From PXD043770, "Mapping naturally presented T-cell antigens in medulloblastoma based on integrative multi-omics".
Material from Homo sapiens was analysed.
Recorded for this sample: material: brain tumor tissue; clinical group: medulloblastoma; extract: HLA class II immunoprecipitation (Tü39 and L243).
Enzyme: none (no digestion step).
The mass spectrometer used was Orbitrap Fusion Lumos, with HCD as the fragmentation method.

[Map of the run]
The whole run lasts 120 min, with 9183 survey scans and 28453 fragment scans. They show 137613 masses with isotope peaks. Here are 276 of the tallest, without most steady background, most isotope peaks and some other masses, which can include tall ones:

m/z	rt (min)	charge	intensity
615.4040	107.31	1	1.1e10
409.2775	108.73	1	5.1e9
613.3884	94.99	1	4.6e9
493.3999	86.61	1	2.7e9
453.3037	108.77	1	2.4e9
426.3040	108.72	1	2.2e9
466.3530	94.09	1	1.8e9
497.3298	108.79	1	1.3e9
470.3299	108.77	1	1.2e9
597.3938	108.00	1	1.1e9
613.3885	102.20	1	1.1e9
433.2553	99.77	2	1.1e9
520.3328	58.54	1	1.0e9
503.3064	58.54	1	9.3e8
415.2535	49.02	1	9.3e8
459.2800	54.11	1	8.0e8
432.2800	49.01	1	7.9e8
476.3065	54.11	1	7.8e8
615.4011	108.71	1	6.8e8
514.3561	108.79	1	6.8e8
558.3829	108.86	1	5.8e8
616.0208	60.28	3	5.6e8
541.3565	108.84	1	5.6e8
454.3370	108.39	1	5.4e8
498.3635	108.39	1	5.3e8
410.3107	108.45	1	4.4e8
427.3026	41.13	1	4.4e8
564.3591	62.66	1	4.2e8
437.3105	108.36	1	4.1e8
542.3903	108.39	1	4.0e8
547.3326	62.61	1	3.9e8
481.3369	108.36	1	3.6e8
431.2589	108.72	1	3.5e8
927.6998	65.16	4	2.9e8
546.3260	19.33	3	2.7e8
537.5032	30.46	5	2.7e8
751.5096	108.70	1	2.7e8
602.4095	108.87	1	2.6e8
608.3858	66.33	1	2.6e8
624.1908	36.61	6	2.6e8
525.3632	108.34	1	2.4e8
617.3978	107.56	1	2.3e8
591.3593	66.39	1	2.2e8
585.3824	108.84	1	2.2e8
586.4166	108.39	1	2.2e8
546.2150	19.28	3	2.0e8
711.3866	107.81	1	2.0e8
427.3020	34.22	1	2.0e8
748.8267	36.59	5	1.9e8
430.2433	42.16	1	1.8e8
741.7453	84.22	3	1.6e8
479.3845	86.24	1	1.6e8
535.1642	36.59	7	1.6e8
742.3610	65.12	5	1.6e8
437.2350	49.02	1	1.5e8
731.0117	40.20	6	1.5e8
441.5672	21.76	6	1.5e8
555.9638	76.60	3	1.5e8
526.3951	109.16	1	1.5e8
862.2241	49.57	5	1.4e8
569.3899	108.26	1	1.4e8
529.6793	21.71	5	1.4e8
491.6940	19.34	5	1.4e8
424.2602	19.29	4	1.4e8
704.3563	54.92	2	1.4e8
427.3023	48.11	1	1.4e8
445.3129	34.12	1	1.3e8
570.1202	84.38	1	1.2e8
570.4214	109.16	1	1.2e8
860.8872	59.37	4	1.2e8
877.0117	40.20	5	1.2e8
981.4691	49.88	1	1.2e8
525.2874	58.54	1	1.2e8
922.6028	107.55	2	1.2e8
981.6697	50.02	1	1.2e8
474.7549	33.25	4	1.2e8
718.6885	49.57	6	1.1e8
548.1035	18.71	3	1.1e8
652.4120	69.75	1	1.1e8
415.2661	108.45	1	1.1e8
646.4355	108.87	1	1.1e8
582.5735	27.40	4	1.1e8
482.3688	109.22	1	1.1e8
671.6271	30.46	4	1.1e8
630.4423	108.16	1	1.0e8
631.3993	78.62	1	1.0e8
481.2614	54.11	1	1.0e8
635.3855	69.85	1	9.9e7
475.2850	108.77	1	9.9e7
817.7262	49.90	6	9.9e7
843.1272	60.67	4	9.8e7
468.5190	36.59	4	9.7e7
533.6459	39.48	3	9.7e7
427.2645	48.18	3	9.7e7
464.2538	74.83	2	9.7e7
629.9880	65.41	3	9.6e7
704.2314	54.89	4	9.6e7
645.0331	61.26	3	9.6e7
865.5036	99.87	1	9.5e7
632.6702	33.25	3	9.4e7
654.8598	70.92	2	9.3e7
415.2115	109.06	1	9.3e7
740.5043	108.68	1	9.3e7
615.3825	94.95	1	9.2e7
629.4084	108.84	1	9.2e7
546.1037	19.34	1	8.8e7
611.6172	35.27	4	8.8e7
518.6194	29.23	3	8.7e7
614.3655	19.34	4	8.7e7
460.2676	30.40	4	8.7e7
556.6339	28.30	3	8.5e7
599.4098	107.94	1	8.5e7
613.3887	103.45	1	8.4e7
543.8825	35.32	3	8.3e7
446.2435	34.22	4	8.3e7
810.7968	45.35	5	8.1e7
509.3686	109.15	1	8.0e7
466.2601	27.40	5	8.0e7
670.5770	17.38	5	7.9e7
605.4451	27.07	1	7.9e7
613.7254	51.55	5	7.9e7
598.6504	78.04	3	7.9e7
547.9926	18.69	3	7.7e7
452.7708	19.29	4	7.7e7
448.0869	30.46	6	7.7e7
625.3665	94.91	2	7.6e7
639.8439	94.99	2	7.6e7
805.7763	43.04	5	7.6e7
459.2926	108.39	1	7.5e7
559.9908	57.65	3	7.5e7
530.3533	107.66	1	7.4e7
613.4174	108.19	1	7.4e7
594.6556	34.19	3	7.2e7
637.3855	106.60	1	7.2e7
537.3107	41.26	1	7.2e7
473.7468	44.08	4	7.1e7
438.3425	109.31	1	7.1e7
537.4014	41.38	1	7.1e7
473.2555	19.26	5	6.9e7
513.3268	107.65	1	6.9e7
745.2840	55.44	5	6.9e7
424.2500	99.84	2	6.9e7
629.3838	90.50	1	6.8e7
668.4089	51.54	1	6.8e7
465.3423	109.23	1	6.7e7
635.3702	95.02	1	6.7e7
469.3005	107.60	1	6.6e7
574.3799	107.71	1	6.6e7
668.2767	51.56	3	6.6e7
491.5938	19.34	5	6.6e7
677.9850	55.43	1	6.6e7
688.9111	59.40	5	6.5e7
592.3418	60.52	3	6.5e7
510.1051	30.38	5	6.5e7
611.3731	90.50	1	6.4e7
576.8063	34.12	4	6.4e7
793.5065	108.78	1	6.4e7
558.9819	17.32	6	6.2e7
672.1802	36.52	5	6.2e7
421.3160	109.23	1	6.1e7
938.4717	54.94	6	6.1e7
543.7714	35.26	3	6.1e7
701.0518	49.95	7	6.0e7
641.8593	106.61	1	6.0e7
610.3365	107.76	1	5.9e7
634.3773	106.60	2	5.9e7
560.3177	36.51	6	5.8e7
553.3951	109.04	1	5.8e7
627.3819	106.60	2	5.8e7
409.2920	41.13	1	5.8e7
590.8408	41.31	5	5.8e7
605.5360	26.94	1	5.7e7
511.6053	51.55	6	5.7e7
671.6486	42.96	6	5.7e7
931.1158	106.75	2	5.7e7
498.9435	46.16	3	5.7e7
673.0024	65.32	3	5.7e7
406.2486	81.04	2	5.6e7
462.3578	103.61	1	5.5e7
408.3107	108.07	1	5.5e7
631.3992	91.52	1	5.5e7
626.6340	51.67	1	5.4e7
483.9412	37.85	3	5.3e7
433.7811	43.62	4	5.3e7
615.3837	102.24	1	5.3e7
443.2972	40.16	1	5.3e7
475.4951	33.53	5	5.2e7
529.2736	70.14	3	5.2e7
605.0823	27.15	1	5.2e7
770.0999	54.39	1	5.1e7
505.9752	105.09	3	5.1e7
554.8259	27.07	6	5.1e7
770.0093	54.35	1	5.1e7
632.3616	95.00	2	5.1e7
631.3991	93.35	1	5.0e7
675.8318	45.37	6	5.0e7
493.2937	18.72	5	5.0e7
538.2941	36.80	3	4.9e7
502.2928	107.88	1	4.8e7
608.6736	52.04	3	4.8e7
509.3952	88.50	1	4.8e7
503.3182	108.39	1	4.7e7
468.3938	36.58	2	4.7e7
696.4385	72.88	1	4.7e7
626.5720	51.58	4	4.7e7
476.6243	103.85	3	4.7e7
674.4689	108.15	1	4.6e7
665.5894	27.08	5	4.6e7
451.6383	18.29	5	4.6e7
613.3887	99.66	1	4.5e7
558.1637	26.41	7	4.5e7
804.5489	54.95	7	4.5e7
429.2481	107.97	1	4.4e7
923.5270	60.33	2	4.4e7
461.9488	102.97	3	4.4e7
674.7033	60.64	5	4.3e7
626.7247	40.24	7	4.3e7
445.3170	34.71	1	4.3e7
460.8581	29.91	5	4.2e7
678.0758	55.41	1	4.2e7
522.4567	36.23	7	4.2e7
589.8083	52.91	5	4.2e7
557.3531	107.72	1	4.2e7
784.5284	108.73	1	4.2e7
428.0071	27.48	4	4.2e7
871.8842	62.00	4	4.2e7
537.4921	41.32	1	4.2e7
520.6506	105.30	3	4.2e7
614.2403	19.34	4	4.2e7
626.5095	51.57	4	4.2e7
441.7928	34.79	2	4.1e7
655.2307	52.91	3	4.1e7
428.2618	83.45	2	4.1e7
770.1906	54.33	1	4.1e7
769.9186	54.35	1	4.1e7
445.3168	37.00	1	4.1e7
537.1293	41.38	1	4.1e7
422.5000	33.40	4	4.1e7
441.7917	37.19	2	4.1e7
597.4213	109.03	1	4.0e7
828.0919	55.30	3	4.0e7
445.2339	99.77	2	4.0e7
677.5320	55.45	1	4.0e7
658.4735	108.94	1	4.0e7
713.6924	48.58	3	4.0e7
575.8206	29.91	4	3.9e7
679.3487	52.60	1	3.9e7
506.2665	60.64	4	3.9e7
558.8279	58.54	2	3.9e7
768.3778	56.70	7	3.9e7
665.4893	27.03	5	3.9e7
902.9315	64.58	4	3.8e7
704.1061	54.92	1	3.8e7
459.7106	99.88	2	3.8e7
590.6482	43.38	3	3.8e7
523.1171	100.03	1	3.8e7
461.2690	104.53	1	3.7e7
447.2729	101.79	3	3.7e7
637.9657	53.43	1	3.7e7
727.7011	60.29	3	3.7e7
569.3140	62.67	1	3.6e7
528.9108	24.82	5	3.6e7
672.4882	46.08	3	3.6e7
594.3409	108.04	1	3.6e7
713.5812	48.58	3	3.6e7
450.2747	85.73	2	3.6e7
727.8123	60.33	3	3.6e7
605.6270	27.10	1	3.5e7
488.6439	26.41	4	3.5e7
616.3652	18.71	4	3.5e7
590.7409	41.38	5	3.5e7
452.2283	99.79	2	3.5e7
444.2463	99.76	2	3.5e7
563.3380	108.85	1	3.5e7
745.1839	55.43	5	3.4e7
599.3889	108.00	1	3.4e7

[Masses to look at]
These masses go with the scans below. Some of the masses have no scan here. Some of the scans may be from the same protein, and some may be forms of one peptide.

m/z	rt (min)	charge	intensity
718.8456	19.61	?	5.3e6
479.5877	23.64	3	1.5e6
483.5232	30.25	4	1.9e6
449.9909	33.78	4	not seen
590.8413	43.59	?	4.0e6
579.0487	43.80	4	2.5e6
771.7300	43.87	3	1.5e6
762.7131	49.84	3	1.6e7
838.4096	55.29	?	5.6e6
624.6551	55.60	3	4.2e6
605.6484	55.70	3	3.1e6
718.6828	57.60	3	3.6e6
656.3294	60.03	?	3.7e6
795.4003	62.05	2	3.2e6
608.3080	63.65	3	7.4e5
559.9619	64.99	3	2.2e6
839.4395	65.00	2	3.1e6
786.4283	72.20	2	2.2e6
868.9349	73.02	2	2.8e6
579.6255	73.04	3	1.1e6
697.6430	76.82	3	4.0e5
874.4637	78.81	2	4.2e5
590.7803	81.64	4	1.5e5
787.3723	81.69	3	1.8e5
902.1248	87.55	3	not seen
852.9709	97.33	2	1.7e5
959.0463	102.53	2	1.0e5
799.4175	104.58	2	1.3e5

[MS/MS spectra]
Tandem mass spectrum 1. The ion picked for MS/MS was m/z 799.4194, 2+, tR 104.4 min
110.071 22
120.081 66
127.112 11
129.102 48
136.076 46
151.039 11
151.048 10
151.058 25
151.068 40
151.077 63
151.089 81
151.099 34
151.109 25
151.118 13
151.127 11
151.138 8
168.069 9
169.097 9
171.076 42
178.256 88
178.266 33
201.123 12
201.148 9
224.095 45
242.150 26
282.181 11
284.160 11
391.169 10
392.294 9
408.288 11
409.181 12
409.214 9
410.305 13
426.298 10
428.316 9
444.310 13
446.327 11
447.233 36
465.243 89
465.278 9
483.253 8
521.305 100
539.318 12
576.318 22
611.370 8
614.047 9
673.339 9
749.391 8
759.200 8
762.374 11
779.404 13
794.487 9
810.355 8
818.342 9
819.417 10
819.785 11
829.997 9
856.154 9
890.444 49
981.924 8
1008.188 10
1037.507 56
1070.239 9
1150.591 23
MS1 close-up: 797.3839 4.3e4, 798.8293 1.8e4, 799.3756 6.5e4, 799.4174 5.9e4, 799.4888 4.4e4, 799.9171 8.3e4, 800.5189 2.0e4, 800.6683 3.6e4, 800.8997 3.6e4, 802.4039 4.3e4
Putative IDs:
1. APLFFADQFLQLST (0.98)
Source protein: Lysosomal alpha-glucosidase (GAA, P10253)
Explained peaks: 151.089 (b2-H2O), 120.081 (immonium F), 1037.507 (b9), 890.444 (b8), 1150.591 (b10), 576.318 (b5), 762.374 (b7), 282.181 (b3), 819.417 (y7-NH3), 169.097 (b2)

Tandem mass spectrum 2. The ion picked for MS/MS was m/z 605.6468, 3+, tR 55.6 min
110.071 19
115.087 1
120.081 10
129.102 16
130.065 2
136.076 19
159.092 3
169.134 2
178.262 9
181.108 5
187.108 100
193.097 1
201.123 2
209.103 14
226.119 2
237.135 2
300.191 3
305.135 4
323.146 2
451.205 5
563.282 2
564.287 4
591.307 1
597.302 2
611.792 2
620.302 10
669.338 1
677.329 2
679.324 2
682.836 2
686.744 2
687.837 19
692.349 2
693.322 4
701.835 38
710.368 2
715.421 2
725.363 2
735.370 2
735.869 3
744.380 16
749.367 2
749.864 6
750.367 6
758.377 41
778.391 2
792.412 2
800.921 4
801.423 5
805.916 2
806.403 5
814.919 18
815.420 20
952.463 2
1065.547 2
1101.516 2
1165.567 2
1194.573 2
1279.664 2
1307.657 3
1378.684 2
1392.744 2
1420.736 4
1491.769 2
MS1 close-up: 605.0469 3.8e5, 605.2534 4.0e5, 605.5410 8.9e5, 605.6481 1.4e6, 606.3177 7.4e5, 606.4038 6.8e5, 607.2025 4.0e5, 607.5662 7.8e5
Putative IDs:
1. HANQLQNYRNYLLPA (0.99)
Source protein: TP53-binding protein 1 (TP53BP1, Q12888)
Explained peaks: 187.108 (y2), 758.377 (b12^2), 701.835 (b11^2), 815.420 (b13^2 M+1), 136.076 (immonium Y), 110.071 (immonium H), 814.919 (b13^2), 209.103 (b2), 620.302 (b10^2), 750.367 (b12-NH3^2 M+1), 749.864 (b12-NH3^2), 181.108 (a2), 451.205 (b4), 693.322 (b11-NH3^2), 305.135 (b3-H2O), 564.287 (b5), 300.191 (y3), 749.367 (b12-H2O^2), 323.146 (b3), 805.916 (b13-H2O^2), 563.282 (b9^2), 611.792 (b10-NH3^2), 692.349 (b6)

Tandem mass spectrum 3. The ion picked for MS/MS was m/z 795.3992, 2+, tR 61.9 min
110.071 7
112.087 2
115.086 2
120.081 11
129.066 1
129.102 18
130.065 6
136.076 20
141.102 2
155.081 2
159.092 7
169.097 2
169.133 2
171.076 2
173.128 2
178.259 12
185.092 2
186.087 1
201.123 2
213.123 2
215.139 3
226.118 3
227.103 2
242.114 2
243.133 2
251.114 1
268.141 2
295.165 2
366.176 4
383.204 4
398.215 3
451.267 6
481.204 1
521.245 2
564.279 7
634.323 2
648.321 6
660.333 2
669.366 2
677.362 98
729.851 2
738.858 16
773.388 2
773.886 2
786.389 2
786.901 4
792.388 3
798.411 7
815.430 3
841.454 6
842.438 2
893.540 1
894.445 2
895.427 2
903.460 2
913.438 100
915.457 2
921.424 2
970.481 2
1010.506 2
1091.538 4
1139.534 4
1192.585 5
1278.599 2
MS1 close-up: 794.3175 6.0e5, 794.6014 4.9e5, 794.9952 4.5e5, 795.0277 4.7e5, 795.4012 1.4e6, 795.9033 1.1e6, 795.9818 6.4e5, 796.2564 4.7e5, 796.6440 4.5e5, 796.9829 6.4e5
Putative IDs:
1. [Acetyl]-AQRTGLEDPERYL (0.99)
Source protein: Myosin-10 (MYH10, P35580)
Explained peaks: 913.438 (b8), 677.362 (y5), 136.076 (immonium Y), 798.411 (b7), 648.321 (b11^2), 451.267 (y3), 1192.585 (y10), 1139.534 (b10), 1091.538 (y9), 383.204 (int PER), 398.215 (b3), 792.388 (y6), 215.139 (int LE-CO), 660.333 (y5-NH3), 242.114 (b2), 895.427 (b8-H2O), 921.424 (y7), 786.389 (p-H2O^2), 1278.599 (b11-NH3), 227.103 (int PE), 669.366 (b6), 295.165 (y2), 112.087 (immonium R-NH3), 243.133 (int LE), 729.851 (b12^2)

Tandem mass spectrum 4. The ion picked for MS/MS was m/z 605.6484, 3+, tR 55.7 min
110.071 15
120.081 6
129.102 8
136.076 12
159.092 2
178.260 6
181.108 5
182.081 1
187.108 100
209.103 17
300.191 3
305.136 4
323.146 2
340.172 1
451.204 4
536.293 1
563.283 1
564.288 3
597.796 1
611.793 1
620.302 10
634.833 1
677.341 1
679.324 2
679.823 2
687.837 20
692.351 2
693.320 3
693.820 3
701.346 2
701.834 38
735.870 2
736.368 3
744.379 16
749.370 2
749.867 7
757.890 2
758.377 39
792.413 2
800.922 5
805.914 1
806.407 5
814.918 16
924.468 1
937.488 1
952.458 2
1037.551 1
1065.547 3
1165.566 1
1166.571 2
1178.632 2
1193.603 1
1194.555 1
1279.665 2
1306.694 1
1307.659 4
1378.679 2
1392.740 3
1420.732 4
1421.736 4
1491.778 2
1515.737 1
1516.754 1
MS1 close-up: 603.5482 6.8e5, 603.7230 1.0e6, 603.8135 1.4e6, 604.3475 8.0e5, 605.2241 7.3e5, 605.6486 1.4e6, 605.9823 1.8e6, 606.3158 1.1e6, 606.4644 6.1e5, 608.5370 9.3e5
Same precursor as scan 2 and at about the same time. The peaks in common include scan 2's b6, b9^2, b10^2, b11^2, b12^2, b13^2, y2 and y3.
Putative IDs:
1. HANQLQNYRNYLLPA (0.99)
Source protein: TP53-binding protein 1 (TP53BP1, Q12888)
Explained peaks: 187.108 (y2), 758.377 (b12^2), 701.834 (b11^2), 209.103 (b2), 814.918 (b13^2), 110.071 (immonium H), 136.076 (immonium Y), 620.302 (b10^2), 749.867 (b12-NH3^2), 181.108 (a2), 806.407 (b13-NH3^2), 305.136 (b3-H2O), 451.204 (b4), 693.820 (b11-NH3^2 M+1), 693.320 (b11-NH3^2), 564.288 (b5), 300.191 (y3), 749.370 (b12-H2O^2), 692.351 (b6), 323.146 (b3), 563.283 (b9^2), 611.793 (b10-NH3^2), 805.914 (b13-H2O^2), 536.293 (a5), 1515.737 (b12)

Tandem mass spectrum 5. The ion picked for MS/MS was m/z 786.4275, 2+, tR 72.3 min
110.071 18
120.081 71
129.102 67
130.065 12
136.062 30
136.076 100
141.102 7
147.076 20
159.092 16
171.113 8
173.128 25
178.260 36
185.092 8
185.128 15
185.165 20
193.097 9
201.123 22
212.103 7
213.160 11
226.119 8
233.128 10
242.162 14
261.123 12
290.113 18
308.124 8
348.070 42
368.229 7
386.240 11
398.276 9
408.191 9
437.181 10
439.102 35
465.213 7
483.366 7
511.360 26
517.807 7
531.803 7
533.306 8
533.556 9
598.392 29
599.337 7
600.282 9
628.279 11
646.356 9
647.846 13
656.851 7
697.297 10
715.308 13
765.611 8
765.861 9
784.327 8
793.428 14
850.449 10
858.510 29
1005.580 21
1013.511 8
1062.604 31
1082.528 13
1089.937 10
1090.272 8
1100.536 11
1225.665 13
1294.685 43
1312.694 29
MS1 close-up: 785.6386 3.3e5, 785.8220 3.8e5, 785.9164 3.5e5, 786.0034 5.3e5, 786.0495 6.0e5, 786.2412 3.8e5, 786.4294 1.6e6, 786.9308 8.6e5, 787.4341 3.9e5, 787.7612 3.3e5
Putative IDs:
1. VLKGISPYFGYSIAG (0.99)
Source protein: Integrin alpha-6 (ITGA6, P23229)
Explained peaks: 136.076 (immonium Y), 120.081 (immonium F), 1294.685 (b12-H2O), 1062.604 (b10), 598.392 (b6), 858.510 (b8), 1312.694 (b12), 511.360 (b5), 173.128 (int IS-CO), 201.123 (int IS), 1005.580 (b9), 185.165 (a2), 147.076 (y2), 290.113 (int GYS-H2O), 185.128 (int IA), 1225.665 (b11), 715.308 (int PYFGYS), 647.846 (b12-H2O^2), 261.123 (int PY), 213.160 (b2), 386.240 (int KGIS), 628.279 (int PYFGY), 233.128 (int PY-CO), 398.276 (b4), 408.191 (int PYF), 308.124 (int GYS), 171.113 (int GI), 185.092 (int SP), 656.851 (b12^2), 465.213 (int PYFG), 483.366 (a5), 531.803 (b10^2)

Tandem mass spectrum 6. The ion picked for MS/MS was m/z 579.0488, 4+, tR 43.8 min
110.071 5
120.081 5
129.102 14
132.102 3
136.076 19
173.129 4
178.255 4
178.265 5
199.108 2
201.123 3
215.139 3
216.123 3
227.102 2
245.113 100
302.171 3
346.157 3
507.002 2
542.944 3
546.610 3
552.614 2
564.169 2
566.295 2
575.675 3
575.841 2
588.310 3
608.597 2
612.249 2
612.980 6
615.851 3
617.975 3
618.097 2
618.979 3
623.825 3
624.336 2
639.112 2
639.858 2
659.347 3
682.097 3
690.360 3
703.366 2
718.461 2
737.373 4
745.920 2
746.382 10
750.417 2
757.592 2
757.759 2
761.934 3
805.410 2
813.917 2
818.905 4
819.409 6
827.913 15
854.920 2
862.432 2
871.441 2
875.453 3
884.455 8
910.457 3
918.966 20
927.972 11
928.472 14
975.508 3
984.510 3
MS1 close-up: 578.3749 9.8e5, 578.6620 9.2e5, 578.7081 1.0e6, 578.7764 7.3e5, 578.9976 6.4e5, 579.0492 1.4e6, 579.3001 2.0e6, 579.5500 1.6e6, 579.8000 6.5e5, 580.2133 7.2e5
Putative IDs:
1. KPSKQSNNKYAASSYLSLTPE (0.90)
Source protein: Immunoglobulin lambda-1 light chain (P0DOX8) (or a close relative)
Explained peaks: 245.113 (y2), 918.966 (b17-H2O^2), 136.076 (immonium Y), 827.913 (b15^2), 928.472 (b17^2 M+1), 927.972 (b17^2), 746.382 (b14^2), 884.455 (b8), 819.409 (b15-NH3^2), 818.905 (b15-H2O^2), 737.373 (b14-H2O^2), 173.129 (int LS-CO), 984.510 (b18^2), 690.360 (b19^3), 302.171 (int SLT), 201.123 (int LS), 618.979 (b17^3), 346.157 (y3), 975.508 (b18-H2O^2), 623.825 (b11^2), 659.347 (b12^2), 875.453 (b16-H2O^2), 215.139 (int LT), 588.310 (b10^2), 227.102 (y2-H2O), 199.108 (int TP)

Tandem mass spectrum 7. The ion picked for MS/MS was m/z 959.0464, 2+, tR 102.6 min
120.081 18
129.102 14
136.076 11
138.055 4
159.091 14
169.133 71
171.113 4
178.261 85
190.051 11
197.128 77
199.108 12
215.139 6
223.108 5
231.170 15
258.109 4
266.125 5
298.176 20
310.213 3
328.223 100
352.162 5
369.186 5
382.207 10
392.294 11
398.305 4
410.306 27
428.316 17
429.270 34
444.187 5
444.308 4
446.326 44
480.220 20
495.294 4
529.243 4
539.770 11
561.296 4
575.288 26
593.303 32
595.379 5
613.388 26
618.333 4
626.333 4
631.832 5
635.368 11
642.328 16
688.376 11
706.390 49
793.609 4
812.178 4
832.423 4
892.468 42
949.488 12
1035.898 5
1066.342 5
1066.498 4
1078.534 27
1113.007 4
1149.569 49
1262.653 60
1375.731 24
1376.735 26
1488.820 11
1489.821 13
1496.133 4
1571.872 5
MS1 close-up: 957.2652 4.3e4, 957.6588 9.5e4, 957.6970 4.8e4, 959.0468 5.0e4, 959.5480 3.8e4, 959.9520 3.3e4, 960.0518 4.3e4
Putative IDs:
1. VDHQLLWGEALLITPVL (0.99)
Source protein: Lysosomal alpha-glucosidase (GAA, P10253)
Explained peaks: 328.223 (y3), 197.128 (int PV), 169.133 (int PV-CO), 1262.653 (b11), 706.390 (b6), 1149.569 (b10), 892.468 (b7), 429.270 (y4), 593.303 (b5), 1078.534 (b9), 1376.735 (b12 M+1), 575.288 (b10^2), 1375.731 (b12), 480.220 (b4), 298.176 (int TPV), 231.170 (y2), 159.091 (immonium W), 1489.821 (b13 M+1), 949.488 (b8), 199.108 (int TP), 539.770 (b9^2), 688.376 (b12^2), 1488.820 (b13), 215.139 (int IT), 352.162 (b3), 1571.872 (b14-H2O), 266.125 (int HQ), 631.832 (b11^2), 444.187 (int WGEA), 171.113 (int TP-CO), 258.109 (int GEA), 310.213 (y3-H2O)

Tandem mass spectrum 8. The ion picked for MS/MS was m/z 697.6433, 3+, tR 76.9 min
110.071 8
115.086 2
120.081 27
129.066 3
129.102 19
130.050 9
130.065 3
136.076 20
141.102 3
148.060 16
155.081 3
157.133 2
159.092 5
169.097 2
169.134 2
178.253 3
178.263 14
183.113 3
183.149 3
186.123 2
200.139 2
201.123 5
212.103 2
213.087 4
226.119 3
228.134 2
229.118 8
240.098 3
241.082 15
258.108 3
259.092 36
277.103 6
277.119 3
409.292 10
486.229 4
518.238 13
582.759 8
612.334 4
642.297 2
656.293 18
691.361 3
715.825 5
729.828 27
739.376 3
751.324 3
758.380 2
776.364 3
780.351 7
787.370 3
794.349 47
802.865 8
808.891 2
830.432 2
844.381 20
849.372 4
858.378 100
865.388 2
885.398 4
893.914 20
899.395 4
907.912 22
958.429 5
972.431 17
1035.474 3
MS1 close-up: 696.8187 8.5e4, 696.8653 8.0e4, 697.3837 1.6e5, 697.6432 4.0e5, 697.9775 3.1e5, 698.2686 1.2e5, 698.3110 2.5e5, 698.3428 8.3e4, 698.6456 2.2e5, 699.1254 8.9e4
Putative IDs:
1. VDRDRFMDEFFEQVEE (0.99)
Source protein: Syntaxin-1A (STX1A, Q16623)
Explained peaks: 858.378 (b13^2), 794.349 (b12^2), 259.092 (y2-H2O), 120.081 (immonium F), 729.828 (b11^2), 907.912 (b14^2), 656.293 (b10^2), 972.431 (b15^2), 148.060 (y1), 518.238 (b8^2), 130.050 (y1-H2O), 229.118 (int VE), 582.759 (b9^2), 277.103 (y2), 201.123 (int VE-CO), 899.395 (b14-NH3^2), 486.229 (b4), 849.372 (b13-H2O^2), 258.108 (int EQ), 240.098 (int EQ-H2O), 277.119 (int EF), 1035.474 (b8), 200.139 (int QV-CO), 228.134 (int QV)

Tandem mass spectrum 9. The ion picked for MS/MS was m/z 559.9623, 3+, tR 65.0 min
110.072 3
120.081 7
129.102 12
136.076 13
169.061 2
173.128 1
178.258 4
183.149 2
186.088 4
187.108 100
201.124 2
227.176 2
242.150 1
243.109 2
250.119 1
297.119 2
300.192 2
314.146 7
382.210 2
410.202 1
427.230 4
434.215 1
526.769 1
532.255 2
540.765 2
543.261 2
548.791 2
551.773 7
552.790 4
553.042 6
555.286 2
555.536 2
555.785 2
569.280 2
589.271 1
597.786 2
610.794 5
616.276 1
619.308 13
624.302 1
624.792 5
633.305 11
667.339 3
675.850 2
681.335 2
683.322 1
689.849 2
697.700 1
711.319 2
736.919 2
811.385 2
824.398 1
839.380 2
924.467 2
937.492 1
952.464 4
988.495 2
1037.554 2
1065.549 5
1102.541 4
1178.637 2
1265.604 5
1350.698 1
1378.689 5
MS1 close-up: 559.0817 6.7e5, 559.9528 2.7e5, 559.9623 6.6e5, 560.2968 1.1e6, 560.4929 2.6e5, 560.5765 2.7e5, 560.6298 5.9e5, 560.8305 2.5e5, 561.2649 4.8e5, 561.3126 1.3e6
Relative to scan 2, the neutral mass is about 137.05 Da lighter. Shared peaks include that scan's y2 and y3. Shifted by that mass, divided by the ion's charge: that scan's b3 to 186.088 (b2 here), b4 to 314.146 (b3 here), b5 to 427.230 (b4 here), b6 to 555.286 (b5 here), b10^2 to 551.773 (b9^2 here).
Putative IDs:
1. ANQLQNYRNYLLPA (0.99)
Source protein: TP53-binding protein 1 (TP53BP1, Q12888)
Explained peaks: 187.108 (y2), 136.076 (immonium Y), 633.305 (b10^2), 551.773 (b9^2), 314.146 (b3), 1378.689 (b11), 1265.604 (b10), 624.792 (b10-NH3^2), 1102.541 (b9), 427.230 (b4), 186.088 (b2), 227.176 (int LL), 681.335 (b11-NH3^2), 243.109 (int NQ), 300.192 (y3), 297.119 (b3-NH3), 543.261 (b9-NH3^2), 169.061 (b2-NH3), 988.495 (b8), 689.849 (b11^2), 555.286 (b5), 242.150 (int QL), 1350.698 (a11), 434.215 (int NYR), 410.202 (b4-NH3), 624.302 (b10-H2O^2)

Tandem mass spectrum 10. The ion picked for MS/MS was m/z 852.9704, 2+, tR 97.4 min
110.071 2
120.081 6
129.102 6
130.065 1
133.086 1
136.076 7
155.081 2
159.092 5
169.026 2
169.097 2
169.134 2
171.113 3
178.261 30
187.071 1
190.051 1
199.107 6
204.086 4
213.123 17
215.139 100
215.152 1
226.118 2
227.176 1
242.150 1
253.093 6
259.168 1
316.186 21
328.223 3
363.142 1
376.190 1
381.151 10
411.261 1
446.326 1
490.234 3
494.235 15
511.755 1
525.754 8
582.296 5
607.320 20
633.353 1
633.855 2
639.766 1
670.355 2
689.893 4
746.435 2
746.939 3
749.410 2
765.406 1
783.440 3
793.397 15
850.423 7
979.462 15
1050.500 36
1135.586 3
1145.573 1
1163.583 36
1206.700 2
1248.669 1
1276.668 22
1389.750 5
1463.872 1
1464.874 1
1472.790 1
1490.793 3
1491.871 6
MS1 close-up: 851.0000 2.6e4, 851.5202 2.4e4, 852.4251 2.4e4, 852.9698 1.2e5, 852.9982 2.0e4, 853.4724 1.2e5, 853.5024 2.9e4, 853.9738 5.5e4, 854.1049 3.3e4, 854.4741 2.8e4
Against scan 7, the neutral mass is about 212.15 Da lighter. Moved by the same mass, divided by the ion's charge: that scan's b5 to 381.151 (b3 here), b6 to 494.235 (b4 here), b11 to 1050.500 (b9 here), b11^2 to 525.754 (b9^2 here), b12 to 1163.583 (b10 here).
Putative IDs:
1. DHQLLWGEALLITPV (0.99)
Source protein: Lysosomal alpha-glucosidase (GAA, P10253)
Explained peaks: 215.139 (y2), 1163.583 (b10), 1050.500 (b9), 1276.668 (b11), 316.186 (y3), 607.320 (b5), 793.397 (b6), 979.462 (b8), 494.235 (b4), 381.151 (b3), 525.754 (b9^2), 850.423 (b7), 199.107 (int TP), 253.093 (b2), 159.092 (immonium W), 1389.750 (b12), 582.296 (b10^2), 171.113 (int TP-CO), 490.234 (b8^2), 328.223 (int LIT), 1490.793 (b13), 1135.586 (a10), 110.071 (immonium H), 1248.669 (a11), 765.406 (a6), 1145.573 (b10-H2O), 227.176 (int LL), 1472.790 (b13-H2O), 242.150 (int QL), 187.071 (int GE), 363.142 (b3-H2O), 411.261 (y4-H2O)

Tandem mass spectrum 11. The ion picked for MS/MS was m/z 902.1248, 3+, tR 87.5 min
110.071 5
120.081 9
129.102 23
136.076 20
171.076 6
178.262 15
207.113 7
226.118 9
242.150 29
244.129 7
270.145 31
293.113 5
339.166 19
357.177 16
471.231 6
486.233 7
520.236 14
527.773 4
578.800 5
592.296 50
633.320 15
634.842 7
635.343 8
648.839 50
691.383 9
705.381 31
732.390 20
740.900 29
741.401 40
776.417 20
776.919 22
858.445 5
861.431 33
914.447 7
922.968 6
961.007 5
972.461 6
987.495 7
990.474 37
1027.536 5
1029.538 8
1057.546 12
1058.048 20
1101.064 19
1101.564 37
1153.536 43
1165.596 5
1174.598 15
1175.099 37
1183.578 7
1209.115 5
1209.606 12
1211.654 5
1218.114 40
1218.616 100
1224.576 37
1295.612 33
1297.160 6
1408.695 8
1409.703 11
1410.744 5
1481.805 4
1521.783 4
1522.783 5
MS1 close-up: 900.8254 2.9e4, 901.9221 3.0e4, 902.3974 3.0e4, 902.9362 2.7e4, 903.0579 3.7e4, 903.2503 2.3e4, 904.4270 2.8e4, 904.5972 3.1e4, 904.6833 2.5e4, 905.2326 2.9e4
Putative IDs:
1. [Acetyl]-AGVSFSGHRLELLAAYEEVIREES (0.99)
Source protein: Drebrin (DBN1, Q16643)
Explained peaks: 1218.616 (y21^2 M+1), 648.839 (b12^2), 592.296 (b11^2), 1153.536 (y9), 1218.114 (y21^2), 741.401 (b14^2 M+1), 1224.576 (y10), 1175.099 (y20^2 M+1), 1101.564 (y19^2 M+1), 990.474 (y8), 861.431 (y7), 1295.612 (y11), 270.145 (b3), 705.381 (b13^2), 740.900 (b14^2), 242.150 (a3), 776.919 (b15^2 M+1), 732.390 (y6), 776.417 (b15^2), 1058.048 (y18^2 M+1), 136.076 (immonium Y), 339.166 (b4-H2O), 1101.064 (y19^2), 357.177 (b4), 633.320 (y5), 1174.598 (y20^2), 520.236 (y4), 1209.606 (y21-NH3^2), 1057.546 (y18^2), 1409.703 (y12 M+1), 120.081 (immonium F), 226.118 (int GVS-H2O), 1408.695 (y12), 1183.578 (b11), 244.129 (int GVS), 486.233 (b5-H2O), 471.231 (b9^2), 972.461 (y8-H2O), 171.076 (b2), 110.071 (immonium H), 1522.783 (y13 M+1), 293.113 (int YE), 1209.115 (y21-H2O^2), 1521.783 (y13), 527.773 (b10^2)

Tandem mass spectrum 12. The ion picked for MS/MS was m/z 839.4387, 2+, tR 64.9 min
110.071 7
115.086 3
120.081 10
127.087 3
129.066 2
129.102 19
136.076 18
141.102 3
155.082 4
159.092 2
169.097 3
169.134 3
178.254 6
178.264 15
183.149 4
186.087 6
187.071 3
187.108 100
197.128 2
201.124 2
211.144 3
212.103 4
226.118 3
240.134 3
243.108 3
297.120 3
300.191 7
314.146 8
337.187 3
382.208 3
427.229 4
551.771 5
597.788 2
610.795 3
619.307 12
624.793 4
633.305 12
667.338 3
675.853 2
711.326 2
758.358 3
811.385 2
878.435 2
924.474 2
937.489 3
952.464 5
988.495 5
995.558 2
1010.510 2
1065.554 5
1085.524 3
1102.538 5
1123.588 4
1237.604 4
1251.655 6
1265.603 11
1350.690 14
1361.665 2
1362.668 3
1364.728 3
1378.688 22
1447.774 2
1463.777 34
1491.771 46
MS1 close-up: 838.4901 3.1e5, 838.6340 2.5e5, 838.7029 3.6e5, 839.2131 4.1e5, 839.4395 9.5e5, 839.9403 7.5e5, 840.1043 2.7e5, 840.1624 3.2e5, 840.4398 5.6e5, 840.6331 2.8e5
The same neutral mass as scan 9, in a different charge state and at about the same time. The peaks in common include scan 9's b8, b9, b9^2, b10, b10^2, b11, y2 and y3.
Putative IDs:
1. ANQLQNYRNYLLPA (0.99)
Source protein: TP53-binding protein 1 (TP53BP1, Q12888)
Explained peaks: 187.108 (y2), 1491.771 (b12), 1463.777 (a12), 1378.688 (b11), 136.076 (immonium Y), 1350.690 (a11), 633.305 (b10^2), 1265.603 (b10), 314.146 (b3), 300.191 (y3), 1251.655 (y10), 186.087 (b2), 551.771 (b9^2), 988.495 (b8), 1102.538 (b9), 1237.604 (a10), 427.229 (b4), 1123.588 (y9), 183.149 (int LP-CO), 624.793 (b10-NH3^2), 169.097 (y2-H2O), 1364.728 (y11), 1362.668 (b11-NH3 M+1), 211.144 (int LP), 243.108 (int NQ), 297.120 (b3-NH3), 1361.665 (b11-NH3)

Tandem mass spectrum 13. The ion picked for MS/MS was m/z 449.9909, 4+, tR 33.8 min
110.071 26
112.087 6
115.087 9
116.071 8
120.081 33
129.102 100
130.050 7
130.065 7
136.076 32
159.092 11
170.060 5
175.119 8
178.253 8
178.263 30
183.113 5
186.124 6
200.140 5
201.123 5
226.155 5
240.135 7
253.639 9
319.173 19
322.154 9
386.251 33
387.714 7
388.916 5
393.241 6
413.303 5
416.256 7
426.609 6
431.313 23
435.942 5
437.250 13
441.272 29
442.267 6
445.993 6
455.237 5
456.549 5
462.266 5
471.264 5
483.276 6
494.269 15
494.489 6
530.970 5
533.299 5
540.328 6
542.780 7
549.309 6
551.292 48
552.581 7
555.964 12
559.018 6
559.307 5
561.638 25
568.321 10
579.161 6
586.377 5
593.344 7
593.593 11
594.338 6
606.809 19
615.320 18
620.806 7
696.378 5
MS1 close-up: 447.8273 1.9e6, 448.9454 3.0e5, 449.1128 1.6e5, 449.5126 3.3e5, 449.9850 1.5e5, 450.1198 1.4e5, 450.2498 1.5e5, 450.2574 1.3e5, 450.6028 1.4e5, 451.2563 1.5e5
Putative IDs:
1. NPRSIQNNVREAVSGR (0.99)
Source protein: Inter-alpha-trypsin inhibitor heavy chain H4 (ITIH4, Q14624)
Explained peaks: 551.292 (y10^2), 561.638 (y15^3), 319.173 (y3), 606.809 (y11-NH3^2), 615.320 (y11^2), 494.269 (y9^2), 437.250 (y8^2), 568.321 (b5), 175.119 (y1), 387.714 (y7^2), 542.780 (y10-NH3^2), 540.328 (a5), 112.087 (immonium R-NH3), 471.264 (y5-H2O), 455.237 (b4), 696.378 (b6)

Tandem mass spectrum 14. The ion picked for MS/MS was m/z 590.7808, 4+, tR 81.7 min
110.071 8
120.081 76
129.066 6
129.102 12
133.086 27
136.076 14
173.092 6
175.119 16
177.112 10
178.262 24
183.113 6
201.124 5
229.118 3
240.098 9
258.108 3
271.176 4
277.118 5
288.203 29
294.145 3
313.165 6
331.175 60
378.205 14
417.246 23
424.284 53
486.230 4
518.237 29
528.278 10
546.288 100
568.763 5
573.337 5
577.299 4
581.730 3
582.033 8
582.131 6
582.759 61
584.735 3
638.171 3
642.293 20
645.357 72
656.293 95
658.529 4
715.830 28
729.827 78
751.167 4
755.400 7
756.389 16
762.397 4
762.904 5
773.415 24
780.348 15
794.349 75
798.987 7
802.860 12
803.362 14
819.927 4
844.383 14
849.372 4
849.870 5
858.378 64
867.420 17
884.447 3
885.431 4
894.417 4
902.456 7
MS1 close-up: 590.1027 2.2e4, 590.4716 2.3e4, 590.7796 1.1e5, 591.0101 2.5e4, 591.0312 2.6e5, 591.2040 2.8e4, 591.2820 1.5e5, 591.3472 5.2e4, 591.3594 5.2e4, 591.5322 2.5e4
Compared with scan 8, this peptide measures about 269.19 Da heavier. The peaks in common include that scan's b4, b8^2, b9^2, b10^2, b11^2, b12^2 and b13^2. Shifted by that mass: that scan's y1 to 417.246 (y3 here), y2 to 546.288 (y4 here).
Putative IDs:
1. VDRDRFMDEFFEQVEEIR (0.99)
Source protein: Syntaxin-1A (STX1A, Q16623)
Explained peaks: 546.288 (y4), 656.293 (b10^2), 729.827 (b11^2), 120.081 (immonium F), 794.349 (b12^2), 645.357 (y5), 858.378 (b13^2), 582.759 (b9^2), 518.237 (b8^2), 288.203 (y2), 773.415 (y6), 417.246 (y3), 756.389 (y6-NH3), 175.119 (y1), 378.205 (y6-H2O^2), 528.278 (y4-H2O), 240.098 (int EQ-H2O), 755.400 (y6-H2O), 902.456 (y7), 849.870 (b13-NH3^2), 277.118 (int EF), 201.124 (int VE-CO), 271.176 (y2-NH3), 885.431 (y7-NH3), 849.372 (b13-H2O^2), 486.230 (b4), 258.108 (int EQ), 884.447 (y7-H2O), 229.118 (int VE)

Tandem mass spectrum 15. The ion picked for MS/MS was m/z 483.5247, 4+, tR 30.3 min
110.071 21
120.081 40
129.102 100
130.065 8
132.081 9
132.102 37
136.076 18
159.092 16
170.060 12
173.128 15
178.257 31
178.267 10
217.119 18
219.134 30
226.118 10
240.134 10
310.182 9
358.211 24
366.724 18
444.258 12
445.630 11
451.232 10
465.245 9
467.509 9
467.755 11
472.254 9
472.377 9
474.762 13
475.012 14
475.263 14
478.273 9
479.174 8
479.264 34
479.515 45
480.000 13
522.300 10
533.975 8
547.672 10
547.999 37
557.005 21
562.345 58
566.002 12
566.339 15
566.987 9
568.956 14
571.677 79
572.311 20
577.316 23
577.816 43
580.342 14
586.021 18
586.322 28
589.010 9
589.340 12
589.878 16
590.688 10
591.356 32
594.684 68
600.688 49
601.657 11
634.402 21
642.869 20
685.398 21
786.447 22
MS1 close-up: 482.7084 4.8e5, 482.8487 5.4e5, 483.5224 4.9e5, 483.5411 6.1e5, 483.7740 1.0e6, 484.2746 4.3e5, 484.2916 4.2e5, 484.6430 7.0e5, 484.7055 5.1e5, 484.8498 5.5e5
Putative IDs:
1. KNKEFLQEKTLQRAPT (0.99)
Source protein: Serine/threonine-protein kinase OSR1 (OXSR1, O95747)
Explained peaks: 479.515 (p-NH3^4 M+1), 577.816 (y10-NH3^2), 120.081 (immonium F), 479.264 (p-NH3^4), 586.322 (y10^2), 577.316 (y10-H2O^2), 786.447 (y7), 685.398 (y6), 642.869 (y11^2), 572.311 (y5), 217.119 (y2), 444.258 (y4), 601.657 (y15^3), 226.118 (b2-NH3), 522.300 (y9^2)

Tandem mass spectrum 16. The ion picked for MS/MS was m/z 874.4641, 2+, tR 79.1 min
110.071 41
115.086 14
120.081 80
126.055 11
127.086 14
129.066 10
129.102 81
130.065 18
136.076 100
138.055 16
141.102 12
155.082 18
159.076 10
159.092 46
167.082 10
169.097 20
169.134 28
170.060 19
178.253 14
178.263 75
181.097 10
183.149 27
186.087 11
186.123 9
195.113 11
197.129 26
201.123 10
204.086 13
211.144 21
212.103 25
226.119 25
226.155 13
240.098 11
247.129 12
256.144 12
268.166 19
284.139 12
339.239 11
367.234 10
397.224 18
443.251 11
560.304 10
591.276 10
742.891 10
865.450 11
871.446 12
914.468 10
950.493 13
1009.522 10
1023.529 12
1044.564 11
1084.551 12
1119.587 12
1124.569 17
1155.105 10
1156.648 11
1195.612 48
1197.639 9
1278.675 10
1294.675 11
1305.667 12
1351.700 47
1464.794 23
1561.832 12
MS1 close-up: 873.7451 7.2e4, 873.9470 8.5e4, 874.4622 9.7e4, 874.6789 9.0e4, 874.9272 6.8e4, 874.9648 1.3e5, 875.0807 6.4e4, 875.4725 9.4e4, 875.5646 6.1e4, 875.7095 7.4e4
Putative IDs:
1. WPLGVATYRNFPVVE (0.99)
Source protein: Ribitol-5-phosphate xylosyltransferase 1 (RXYLT1, Q9Y2B1)
Explained peaks: 136.076 (immonium Y), 120.081 (immonium F), 1195.612 (y10), 1351.700 (y12), 159.092 (immonium W), 1464.794 (y13), 268.166 (int PLG), 397.224 (b3), 1124.569 (y9), 256.144 (a2), 284.139 (b2), 247.129 (y2), 1561.832 (y14), 1023.529 (y8), 1305.667 (b11), 1294.675 (y11), 443.251 (y4), 1044.564 (b9), 865.450 (p-H2O^2), 742.891 (b13-NH3^2), 367.234 (int PLGV)

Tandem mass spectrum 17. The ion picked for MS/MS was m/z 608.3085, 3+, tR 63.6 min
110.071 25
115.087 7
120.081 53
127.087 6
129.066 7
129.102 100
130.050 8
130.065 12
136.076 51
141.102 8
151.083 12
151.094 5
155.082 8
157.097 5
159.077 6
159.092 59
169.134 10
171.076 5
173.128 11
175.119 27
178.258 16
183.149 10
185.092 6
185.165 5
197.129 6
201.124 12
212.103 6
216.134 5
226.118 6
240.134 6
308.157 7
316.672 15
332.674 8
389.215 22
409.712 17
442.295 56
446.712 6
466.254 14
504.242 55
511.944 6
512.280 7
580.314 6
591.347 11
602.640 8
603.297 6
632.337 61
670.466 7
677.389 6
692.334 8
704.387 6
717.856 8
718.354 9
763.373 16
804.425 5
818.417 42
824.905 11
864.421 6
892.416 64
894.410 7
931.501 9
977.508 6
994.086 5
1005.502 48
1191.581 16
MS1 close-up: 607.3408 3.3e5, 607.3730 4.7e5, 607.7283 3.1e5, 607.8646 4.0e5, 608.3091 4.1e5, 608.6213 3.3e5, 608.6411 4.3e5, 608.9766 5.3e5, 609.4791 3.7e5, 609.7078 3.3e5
Putative IDs:
1. SSDRFVAELWKDVDR (0.99)
Source protein: Myosin-10 (MYH10, P35580)
Explained peaks: 892.416 (b8), 632.337 (y5), 159.092 (immonium W), 504.242 (y4), 120.081 (immonium F), 1005.502 (b9), 818.417 (y6), 175.119 (y1), 389.215 (y3), 409.712 (y6^2), 1191.581 (b10), 763.373 (b7), 316.672 (y5^2), 466.254 (y7^2), 824.905 (b14^2), 931.501 (y7), 718.354 (b12^2 M+1), 692.334 (b6), 717.856 (b12^2), 512.280 (y12^3 M+1), 308.157 (y5-NH3^2), 864.421 (a8), 511.944 (y12^3), 977.508 (a9), 446.712 (b8^2)

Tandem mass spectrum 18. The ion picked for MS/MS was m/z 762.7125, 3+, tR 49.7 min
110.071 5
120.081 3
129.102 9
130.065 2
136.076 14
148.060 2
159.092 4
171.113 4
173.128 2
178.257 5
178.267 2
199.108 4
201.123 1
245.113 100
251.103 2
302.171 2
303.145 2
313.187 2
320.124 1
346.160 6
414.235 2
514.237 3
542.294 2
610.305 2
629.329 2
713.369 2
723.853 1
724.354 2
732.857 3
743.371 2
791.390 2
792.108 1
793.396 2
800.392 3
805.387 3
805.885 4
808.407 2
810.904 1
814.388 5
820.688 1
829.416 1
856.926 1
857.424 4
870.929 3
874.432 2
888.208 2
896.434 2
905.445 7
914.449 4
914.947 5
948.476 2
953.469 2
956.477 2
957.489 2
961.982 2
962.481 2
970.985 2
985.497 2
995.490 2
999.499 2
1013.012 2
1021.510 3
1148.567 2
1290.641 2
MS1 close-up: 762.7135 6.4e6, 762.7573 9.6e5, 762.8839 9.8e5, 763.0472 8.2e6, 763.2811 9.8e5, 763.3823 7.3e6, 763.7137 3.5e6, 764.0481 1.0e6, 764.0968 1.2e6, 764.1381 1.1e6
Putative IDs:
1. TPSKQSNNKYAASSYLSLTPE (0.99)
Source protein: Immunoglobulin lambda constant 2 (IGLC2, P0DOY2) (or a close relative)
Explained peaks: 245.113 (y2), 136.076 (immonium Y), 905.445 (b17-H2O^2), 346.160 (y3), 914.947 (b17^2 M+1), 814.388 (b15^2), 199.108 (b2), 805.885 (b15-H2O^2 M+1), 914.449 (b17^2), 171.113 (a2), 870.929 (b16^2), 732.857 (b14^2), 1021.510 (b19^2), 805.387 (b15-H2O^2), 985.497 (b9), 962.481 (b18-NH3^2), 542.294 (b5), 970.985 (b18^2), 414.235 (b4), 1290.641 (b12), 251.103 (int SY), 610.305 (b11^2), 302.171 (int SLT), 1148.567 (b10), 629.329 (b6), 724.354 (b14-H2O^2 M+1), 743.371 (b7), 313.187 (int PSK), 148.060 (y1), 961.982 (b18-H2O^2), 173.128 (int LS-CO), 201.123 (int LS), 829.416 (y15^2), 723.853 (b14-H2O^2)

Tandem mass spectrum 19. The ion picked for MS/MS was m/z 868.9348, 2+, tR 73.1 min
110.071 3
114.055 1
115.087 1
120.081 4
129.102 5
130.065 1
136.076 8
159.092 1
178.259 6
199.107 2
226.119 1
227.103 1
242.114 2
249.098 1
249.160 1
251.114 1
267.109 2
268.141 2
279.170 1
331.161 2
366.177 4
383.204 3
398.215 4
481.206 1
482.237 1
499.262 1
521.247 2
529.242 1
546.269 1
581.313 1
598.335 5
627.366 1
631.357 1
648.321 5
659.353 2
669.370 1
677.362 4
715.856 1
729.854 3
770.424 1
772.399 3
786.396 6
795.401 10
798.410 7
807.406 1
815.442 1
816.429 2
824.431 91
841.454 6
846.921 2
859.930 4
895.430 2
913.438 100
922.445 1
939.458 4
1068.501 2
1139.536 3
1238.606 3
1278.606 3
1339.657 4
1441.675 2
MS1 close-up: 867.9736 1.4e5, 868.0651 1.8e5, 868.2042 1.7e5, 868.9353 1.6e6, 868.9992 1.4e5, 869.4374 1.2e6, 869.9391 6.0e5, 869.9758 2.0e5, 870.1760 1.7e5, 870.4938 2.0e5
Relative to scan 3, the neutral mass is about 147.07 Da heavier. The peaks in common include that scan's b2, b3, b6, b7, b8, b10, b11^2 and b12^2. Moved by the same mass: scan 3's y3 to 598.335 (y4 here), y5 to 824.431 (y6 here), y6 to 939.458 (y7 here), y7 to 1068.501 (y8 here), y9 to 1238.606 (y10 here).
Putative IDs:
1. [Acetyl]-AQRTGLEDPERYLF (0.99)
Source protein: Myosin-10 (MYH10, P35580)
Explained peaks: 913.438 (b8), 824.431 (y6), 136.076 (immonium Y), 798.410 (b7), 786.396 (b13^2), 648.321 (b11^2), 598.335 (y4), 120.081 (immonium F), 939.458 (y7), 859.930 (p-H2O^2), 398.215 (b3), 1339.657 (y11), 1139.536 (b10), 729.854 (b12^2), 1238.606 (y10), 1278.606 (b11-NH3), 383.204 (int PER), 659.353 (int PERYL), 895.430 (b8-H2O), 1441.675 (b12-NH3), 199.107 (int PE-CO), 242.114 (b2), 1068.501 (y8), 669.370 (b6), 227.103 (int PE), 499.262 (b4), 279.170 (y2), 581.313 (y4-NH3), 546.269 (int PERY), 807.406 (y6-NH3), 482.237 (b4-NH3), 114.055 (b1)

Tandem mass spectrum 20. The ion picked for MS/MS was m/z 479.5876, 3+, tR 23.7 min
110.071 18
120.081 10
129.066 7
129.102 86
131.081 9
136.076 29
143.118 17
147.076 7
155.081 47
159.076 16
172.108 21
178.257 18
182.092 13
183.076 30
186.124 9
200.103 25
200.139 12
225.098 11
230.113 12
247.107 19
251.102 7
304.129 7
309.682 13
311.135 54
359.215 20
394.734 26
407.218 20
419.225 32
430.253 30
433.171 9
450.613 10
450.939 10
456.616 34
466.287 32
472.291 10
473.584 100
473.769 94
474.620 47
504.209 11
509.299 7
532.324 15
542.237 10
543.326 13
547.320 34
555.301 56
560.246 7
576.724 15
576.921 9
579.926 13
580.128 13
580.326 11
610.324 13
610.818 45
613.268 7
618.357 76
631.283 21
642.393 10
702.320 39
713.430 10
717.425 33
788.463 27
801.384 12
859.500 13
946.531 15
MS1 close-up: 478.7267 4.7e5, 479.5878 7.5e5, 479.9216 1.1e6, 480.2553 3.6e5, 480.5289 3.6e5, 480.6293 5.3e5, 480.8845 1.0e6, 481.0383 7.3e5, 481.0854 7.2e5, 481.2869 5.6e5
Putative IDs:
1. QAQYSAAVAKGKSAG (0.99)
Source protein: Inter-alpha-trypsin inhibitor heavy chain H4 (ITIH4, Q14624)
Explained peaks: 473.584 (p-H2O^3), 473.769 (y11^2), 618.357 (y7), 555.301 (y12^2), 311.135 (b3-NH3), 610.818 (y13-NH3^2), 702.320 (b7-H2O), 547.320 (y6), 717.425 (y8), 419.225 (y5), 183.076 (b2-NH3), 430.253 (y10^2), 136.076 (immonium Y), 788.463 (y9), 394.734 (y9^2), 200.103 (b2), 631.283 (b6-H2O), 172.108 (a2), 359.215 (y8^2), 159.076 (int SA), 946.531 (y11), 610.324 (y13-H2O^2), 859.500 (y10), 309.682 (y7^2), 182.092 (b2-H2O), 230.113 (int SAA), 801.384 (b8-H2O), 200.139 (int AK), 131.081 (int SA-CO), 186.124 (int KG), 251.102 (int YS), 560.246 (b5-H2O), 129.066 (y2-H2O), 147.076 (y2)

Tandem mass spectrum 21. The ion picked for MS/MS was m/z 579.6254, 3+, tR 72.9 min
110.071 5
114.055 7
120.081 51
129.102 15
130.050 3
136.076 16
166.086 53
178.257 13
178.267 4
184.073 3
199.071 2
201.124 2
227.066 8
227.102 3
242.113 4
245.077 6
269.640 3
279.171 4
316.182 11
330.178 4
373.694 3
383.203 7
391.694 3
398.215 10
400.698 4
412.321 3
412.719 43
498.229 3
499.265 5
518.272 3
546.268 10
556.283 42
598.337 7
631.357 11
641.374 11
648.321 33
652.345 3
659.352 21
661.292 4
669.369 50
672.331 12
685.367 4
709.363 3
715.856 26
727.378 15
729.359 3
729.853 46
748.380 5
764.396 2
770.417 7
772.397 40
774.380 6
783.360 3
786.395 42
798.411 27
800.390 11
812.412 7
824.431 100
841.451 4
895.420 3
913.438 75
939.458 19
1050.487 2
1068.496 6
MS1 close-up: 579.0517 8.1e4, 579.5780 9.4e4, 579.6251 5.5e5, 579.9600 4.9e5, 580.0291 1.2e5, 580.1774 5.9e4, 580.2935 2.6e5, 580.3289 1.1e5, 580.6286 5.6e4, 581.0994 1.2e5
The same neutral mass as scan 19, in a different charge state and at about the same time. Recurring here: scan 19's b11^2, b12^2, b13^2, y2, y4, y6, y7 and y8.
Putative IDs:
1. [Acetyl]-AQRTGLEDPERYLF (0.99)
Source protein: Myosin-10 (MYH10, P35580)
Explained peaks: 824.431 (y6), 913.438 (b8), 166.086 (y1), 120.081 (immonium F), 669.369 (b6), 729.853 (b12^2), 412.719 (y6^2), 556.283 (b5), 786.395 (b13^2), 648.321 (b11^2), 798.411 (b7), 659.352 (int PERYL), 939.458 (y7), 136.076 (immonium Y), 727.378 (y5), 641.374 (a6), 398.215 (b3), 546.268 (int PERY), 227.066 (int ED-H2O), 812.412 (y13^2), 598.337 (y4), 383.203 (int PER), 770.417 (a7), 114.055 (b1), 1068.496 (y8), 245.077 (int ED), 748.380 (y12^2), 499.265 (b4), 279.171 (y2), 242.113 (b2), 269.640 (b5-H2O^2), 709.363 (y5-H2O), 652.345 (b6-NH3), 895.420 (b8-H2O), 227.102 (int PE), 498.229 (int DPER), 1050.487 (y8-H2O)

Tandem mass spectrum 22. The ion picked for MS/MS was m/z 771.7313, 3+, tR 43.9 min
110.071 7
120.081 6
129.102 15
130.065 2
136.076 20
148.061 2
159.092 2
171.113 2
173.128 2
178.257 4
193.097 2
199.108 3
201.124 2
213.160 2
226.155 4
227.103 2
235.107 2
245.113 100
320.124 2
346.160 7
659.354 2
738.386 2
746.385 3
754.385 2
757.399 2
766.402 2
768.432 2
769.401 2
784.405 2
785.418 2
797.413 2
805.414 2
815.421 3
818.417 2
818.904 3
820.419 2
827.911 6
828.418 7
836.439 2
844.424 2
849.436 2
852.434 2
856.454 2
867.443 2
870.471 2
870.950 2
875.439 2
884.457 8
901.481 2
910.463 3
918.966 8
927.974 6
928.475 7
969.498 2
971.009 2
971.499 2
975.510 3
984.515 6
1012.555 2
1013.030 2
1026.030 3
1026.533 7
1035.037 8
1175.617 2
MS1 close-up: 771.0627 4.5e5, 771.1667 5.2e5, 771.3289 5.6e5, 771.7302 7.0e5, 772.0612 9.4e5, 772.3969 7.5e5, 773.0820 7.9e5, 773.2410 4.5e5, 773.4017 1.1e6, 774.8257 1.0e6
The same neutral mass as scan 6, in a different charge state and at about the same time. The peaks in common include that scan's b8, b14^2, b15^2, b17^2, b18^2, y2 and y3.
Putative IDs:
1. KPSKQSNNKYAASSYLSLTPE (0.99)
Source protein: Immunoglobulin lambda-1 light chain (P0DOX8) (or a close relative)
Explained peaks: 245.113 (y2), 136.076 (immonium Y), 1035.037 (b19^2), 918.966 (b17-H2O^2), 884.457 (b8), 928.475 (b17^2 M+1), 1026.533 (b19-NH3^2), 346.160 (y3), 828.418 (b15^2 M+1), 927.974 (b17^2), 984.515 (b18^2), 827.911 (b15^2), 226.155 (b2), 1026.030 (b19-H2O^2), 818.904 (b15-H2O^2), 746.385 (b14^2), 975.510 (b18-H2O^2), 199.108 (int TP), 659.354 (y6), 201.124 (int LS), 1012.555 (b9), 875.439 (b16-H2O^2), 227.103 (y2-H2O), 173.128 (int LS-CO), 235.107 (int YA), 1175.617 (b10), 148.061 (y1), 171.113 (int TP-CO), 867.443 (b8-NH3)

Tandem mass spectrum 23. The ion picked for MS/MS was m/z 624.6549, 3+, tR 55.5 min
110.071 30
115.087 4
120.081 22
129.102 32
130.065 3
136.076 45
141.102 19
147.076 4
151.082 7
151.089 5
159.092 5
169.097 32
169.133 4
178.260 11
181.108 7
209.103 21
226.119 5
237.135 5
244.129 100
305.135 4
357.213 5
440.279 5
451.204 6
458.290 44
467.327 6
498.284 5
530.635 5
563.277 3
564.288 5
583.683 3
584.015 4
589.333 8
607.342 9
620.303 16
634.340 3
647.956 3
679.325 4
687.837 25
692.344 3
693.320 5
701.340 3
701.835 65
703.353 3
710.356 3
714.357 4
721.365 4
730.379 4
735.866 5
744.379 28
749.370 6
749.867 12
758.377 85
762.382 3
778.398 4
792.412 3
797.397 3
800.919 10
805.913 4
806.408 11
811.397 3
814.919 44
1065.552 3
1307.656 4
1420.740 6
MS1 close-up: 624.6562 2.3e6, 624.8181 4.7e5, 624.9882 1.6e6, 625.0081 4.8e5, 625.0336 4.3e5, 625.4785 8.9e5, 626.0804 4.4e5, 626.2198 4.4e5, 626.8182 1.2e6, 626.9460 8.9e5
Against scan 4, this peptide measures about 57.02 Da heavier. The peaks in common include scan 4's b4, b5, b6, b9^2, b10^2, b11^2, b12^2 and b13^2. Shifted by that mass: scan 4's y2 to 244.129 (y3 here), y3 to 357.213 (y4 here).
Putative IDs:
1. HANQLQNYRNYLLPAG (0.99)
Source protein: TP53-binding protein 1 (TP53BP1, Q12888)
Explained peaks: 244.129 (y3), 758.377 (b12^2), 701.835 (b11^2), 136.076 (immonium Y), 814.919 (b13^2), 169.097 (int PA), 110.071 (immonium H), 209.103 (b2), 141.102 (int PA-CO), 620.303 (b10^2), 749.867 (b12-NH3^2), 806.408 (b13-NH3^2), 181.108 (a2), 749.370 (b12-H2O^2), 451.204 (b4), 693.320 (b11-NH3^2), 564.288 (b5), 226.119 (y3-H2O), 357.213 (y4), 805.913 (b13-H2O^2), 305.135 (b3-H2O), 147.076 (y2), 730.379 (y7-NH3), 692.344 (b6), 563.277 (b9^2)

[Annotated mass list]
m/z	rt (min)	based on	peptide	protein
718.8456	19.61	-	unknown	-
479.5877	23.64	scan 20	QAQYSAAVAKGKSAG	ITIH4
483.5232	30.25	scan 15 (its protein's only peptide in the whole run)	KNKEFLQEKTLQRAPT	OXSR1 (rests on one peptide)
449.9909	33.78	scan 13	NPRSIQNNVREAVSGR	ITIH4
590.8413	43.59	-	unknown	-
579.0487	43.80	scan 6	KPSKQSNNKYAASSYLSLTPE	Immunoglobulin lambda-1 light chain (P0DOX8) (or a close relative)
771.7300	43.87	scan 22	KPSKQSNNKYAASSYLSLTPE	Immunoglobulin lambda-1 light chain (P0DOX8) (or a close relative)
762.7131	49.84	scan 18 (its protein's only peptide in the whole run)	TPSKQSNNKYAASSYLSLTPE	IGLC2 (or a close relative) (rests on one peptide)
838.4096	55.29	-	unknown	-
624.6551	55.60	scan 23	HANQLQNYRNYLLPAG	TP53BP1
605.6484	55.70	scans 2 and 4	HANQLQNYRNYLLPA	TP53BP1
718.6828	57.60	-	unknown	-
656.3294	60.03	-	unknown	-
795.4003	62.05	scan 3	[Acetyl]-AQRTGLEDPERYL	MYH10
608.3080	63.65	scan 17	SSDRFVAELWKDVDR	MYH10
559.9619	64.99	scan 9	ANQLQNYRNYLLPA	TP53BP1
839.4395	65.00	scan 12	ANQLQNYRNYLLPA	TP53BP1
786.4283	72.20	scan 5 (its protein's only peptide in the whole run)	VLKGISPYFGYSIAG	ITGA6 (rests on one peptide)
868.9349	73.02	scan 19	[Acetyl]-AQRTGLEDPERYLF	MYH10
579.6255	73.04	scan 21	[Acetyl]-AQRTGLEDPERYLF	MYH10
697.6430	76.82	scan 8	VDRDRFMDEFFEQVEE	STX1A
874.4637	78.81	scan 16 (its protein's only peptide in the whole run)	WPLGVATYRNFPVVE	RXYLT1 (rests on one peptide)
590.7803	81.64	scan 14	VDRDRFMDEFFEQVEEIR	STX1A
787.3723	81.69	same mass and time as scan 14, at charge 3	VDRDRFMDEFFEQVEEIR	STX1A
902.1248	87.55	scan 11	[Acetyl]-AGVSFSGHRLELLAAYEEVIREES	DBN1
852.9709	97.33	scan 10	DHQLLWGEALLITPV	GAA
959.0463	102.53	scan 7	VDHQLLWGEALLITPVL	GAA
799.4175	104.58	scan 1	APLFFADQFLQLST	GAA

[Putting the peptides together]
- Scans 1, 7 and 10: 3 peptides of Lysosomal alpha-glucosidase (GAA, P10253). These scans cover residues 237-250 and 740-756 of its 952 residues.
- Scans 2, 4, 9, 12 and 23: 3 peptides of TP53-binding protein 1 (TP53BP1, Q12888). These scans cover residues 1836-1851 of its 1972 residues.
- Scans 3, 17, 19 and 21: 3 peptides of Myosin-10 (MYH10, P35580). These scans cover residues 2-15 and 610-624 of its 1976 residues.
- Scans 8 and 14: 2 peptides of Syntaxin-1A (STX1A, Q16623). These scans cover residues 24-41 of its 288 residues.
- Scans 13 and 20: 2 peptides of Inter-alpha-trypsin inhibitor heavy chain H4 (ITIH4, Q14624). These scans cover residues 102-116 and 394-409 of its 930 residues.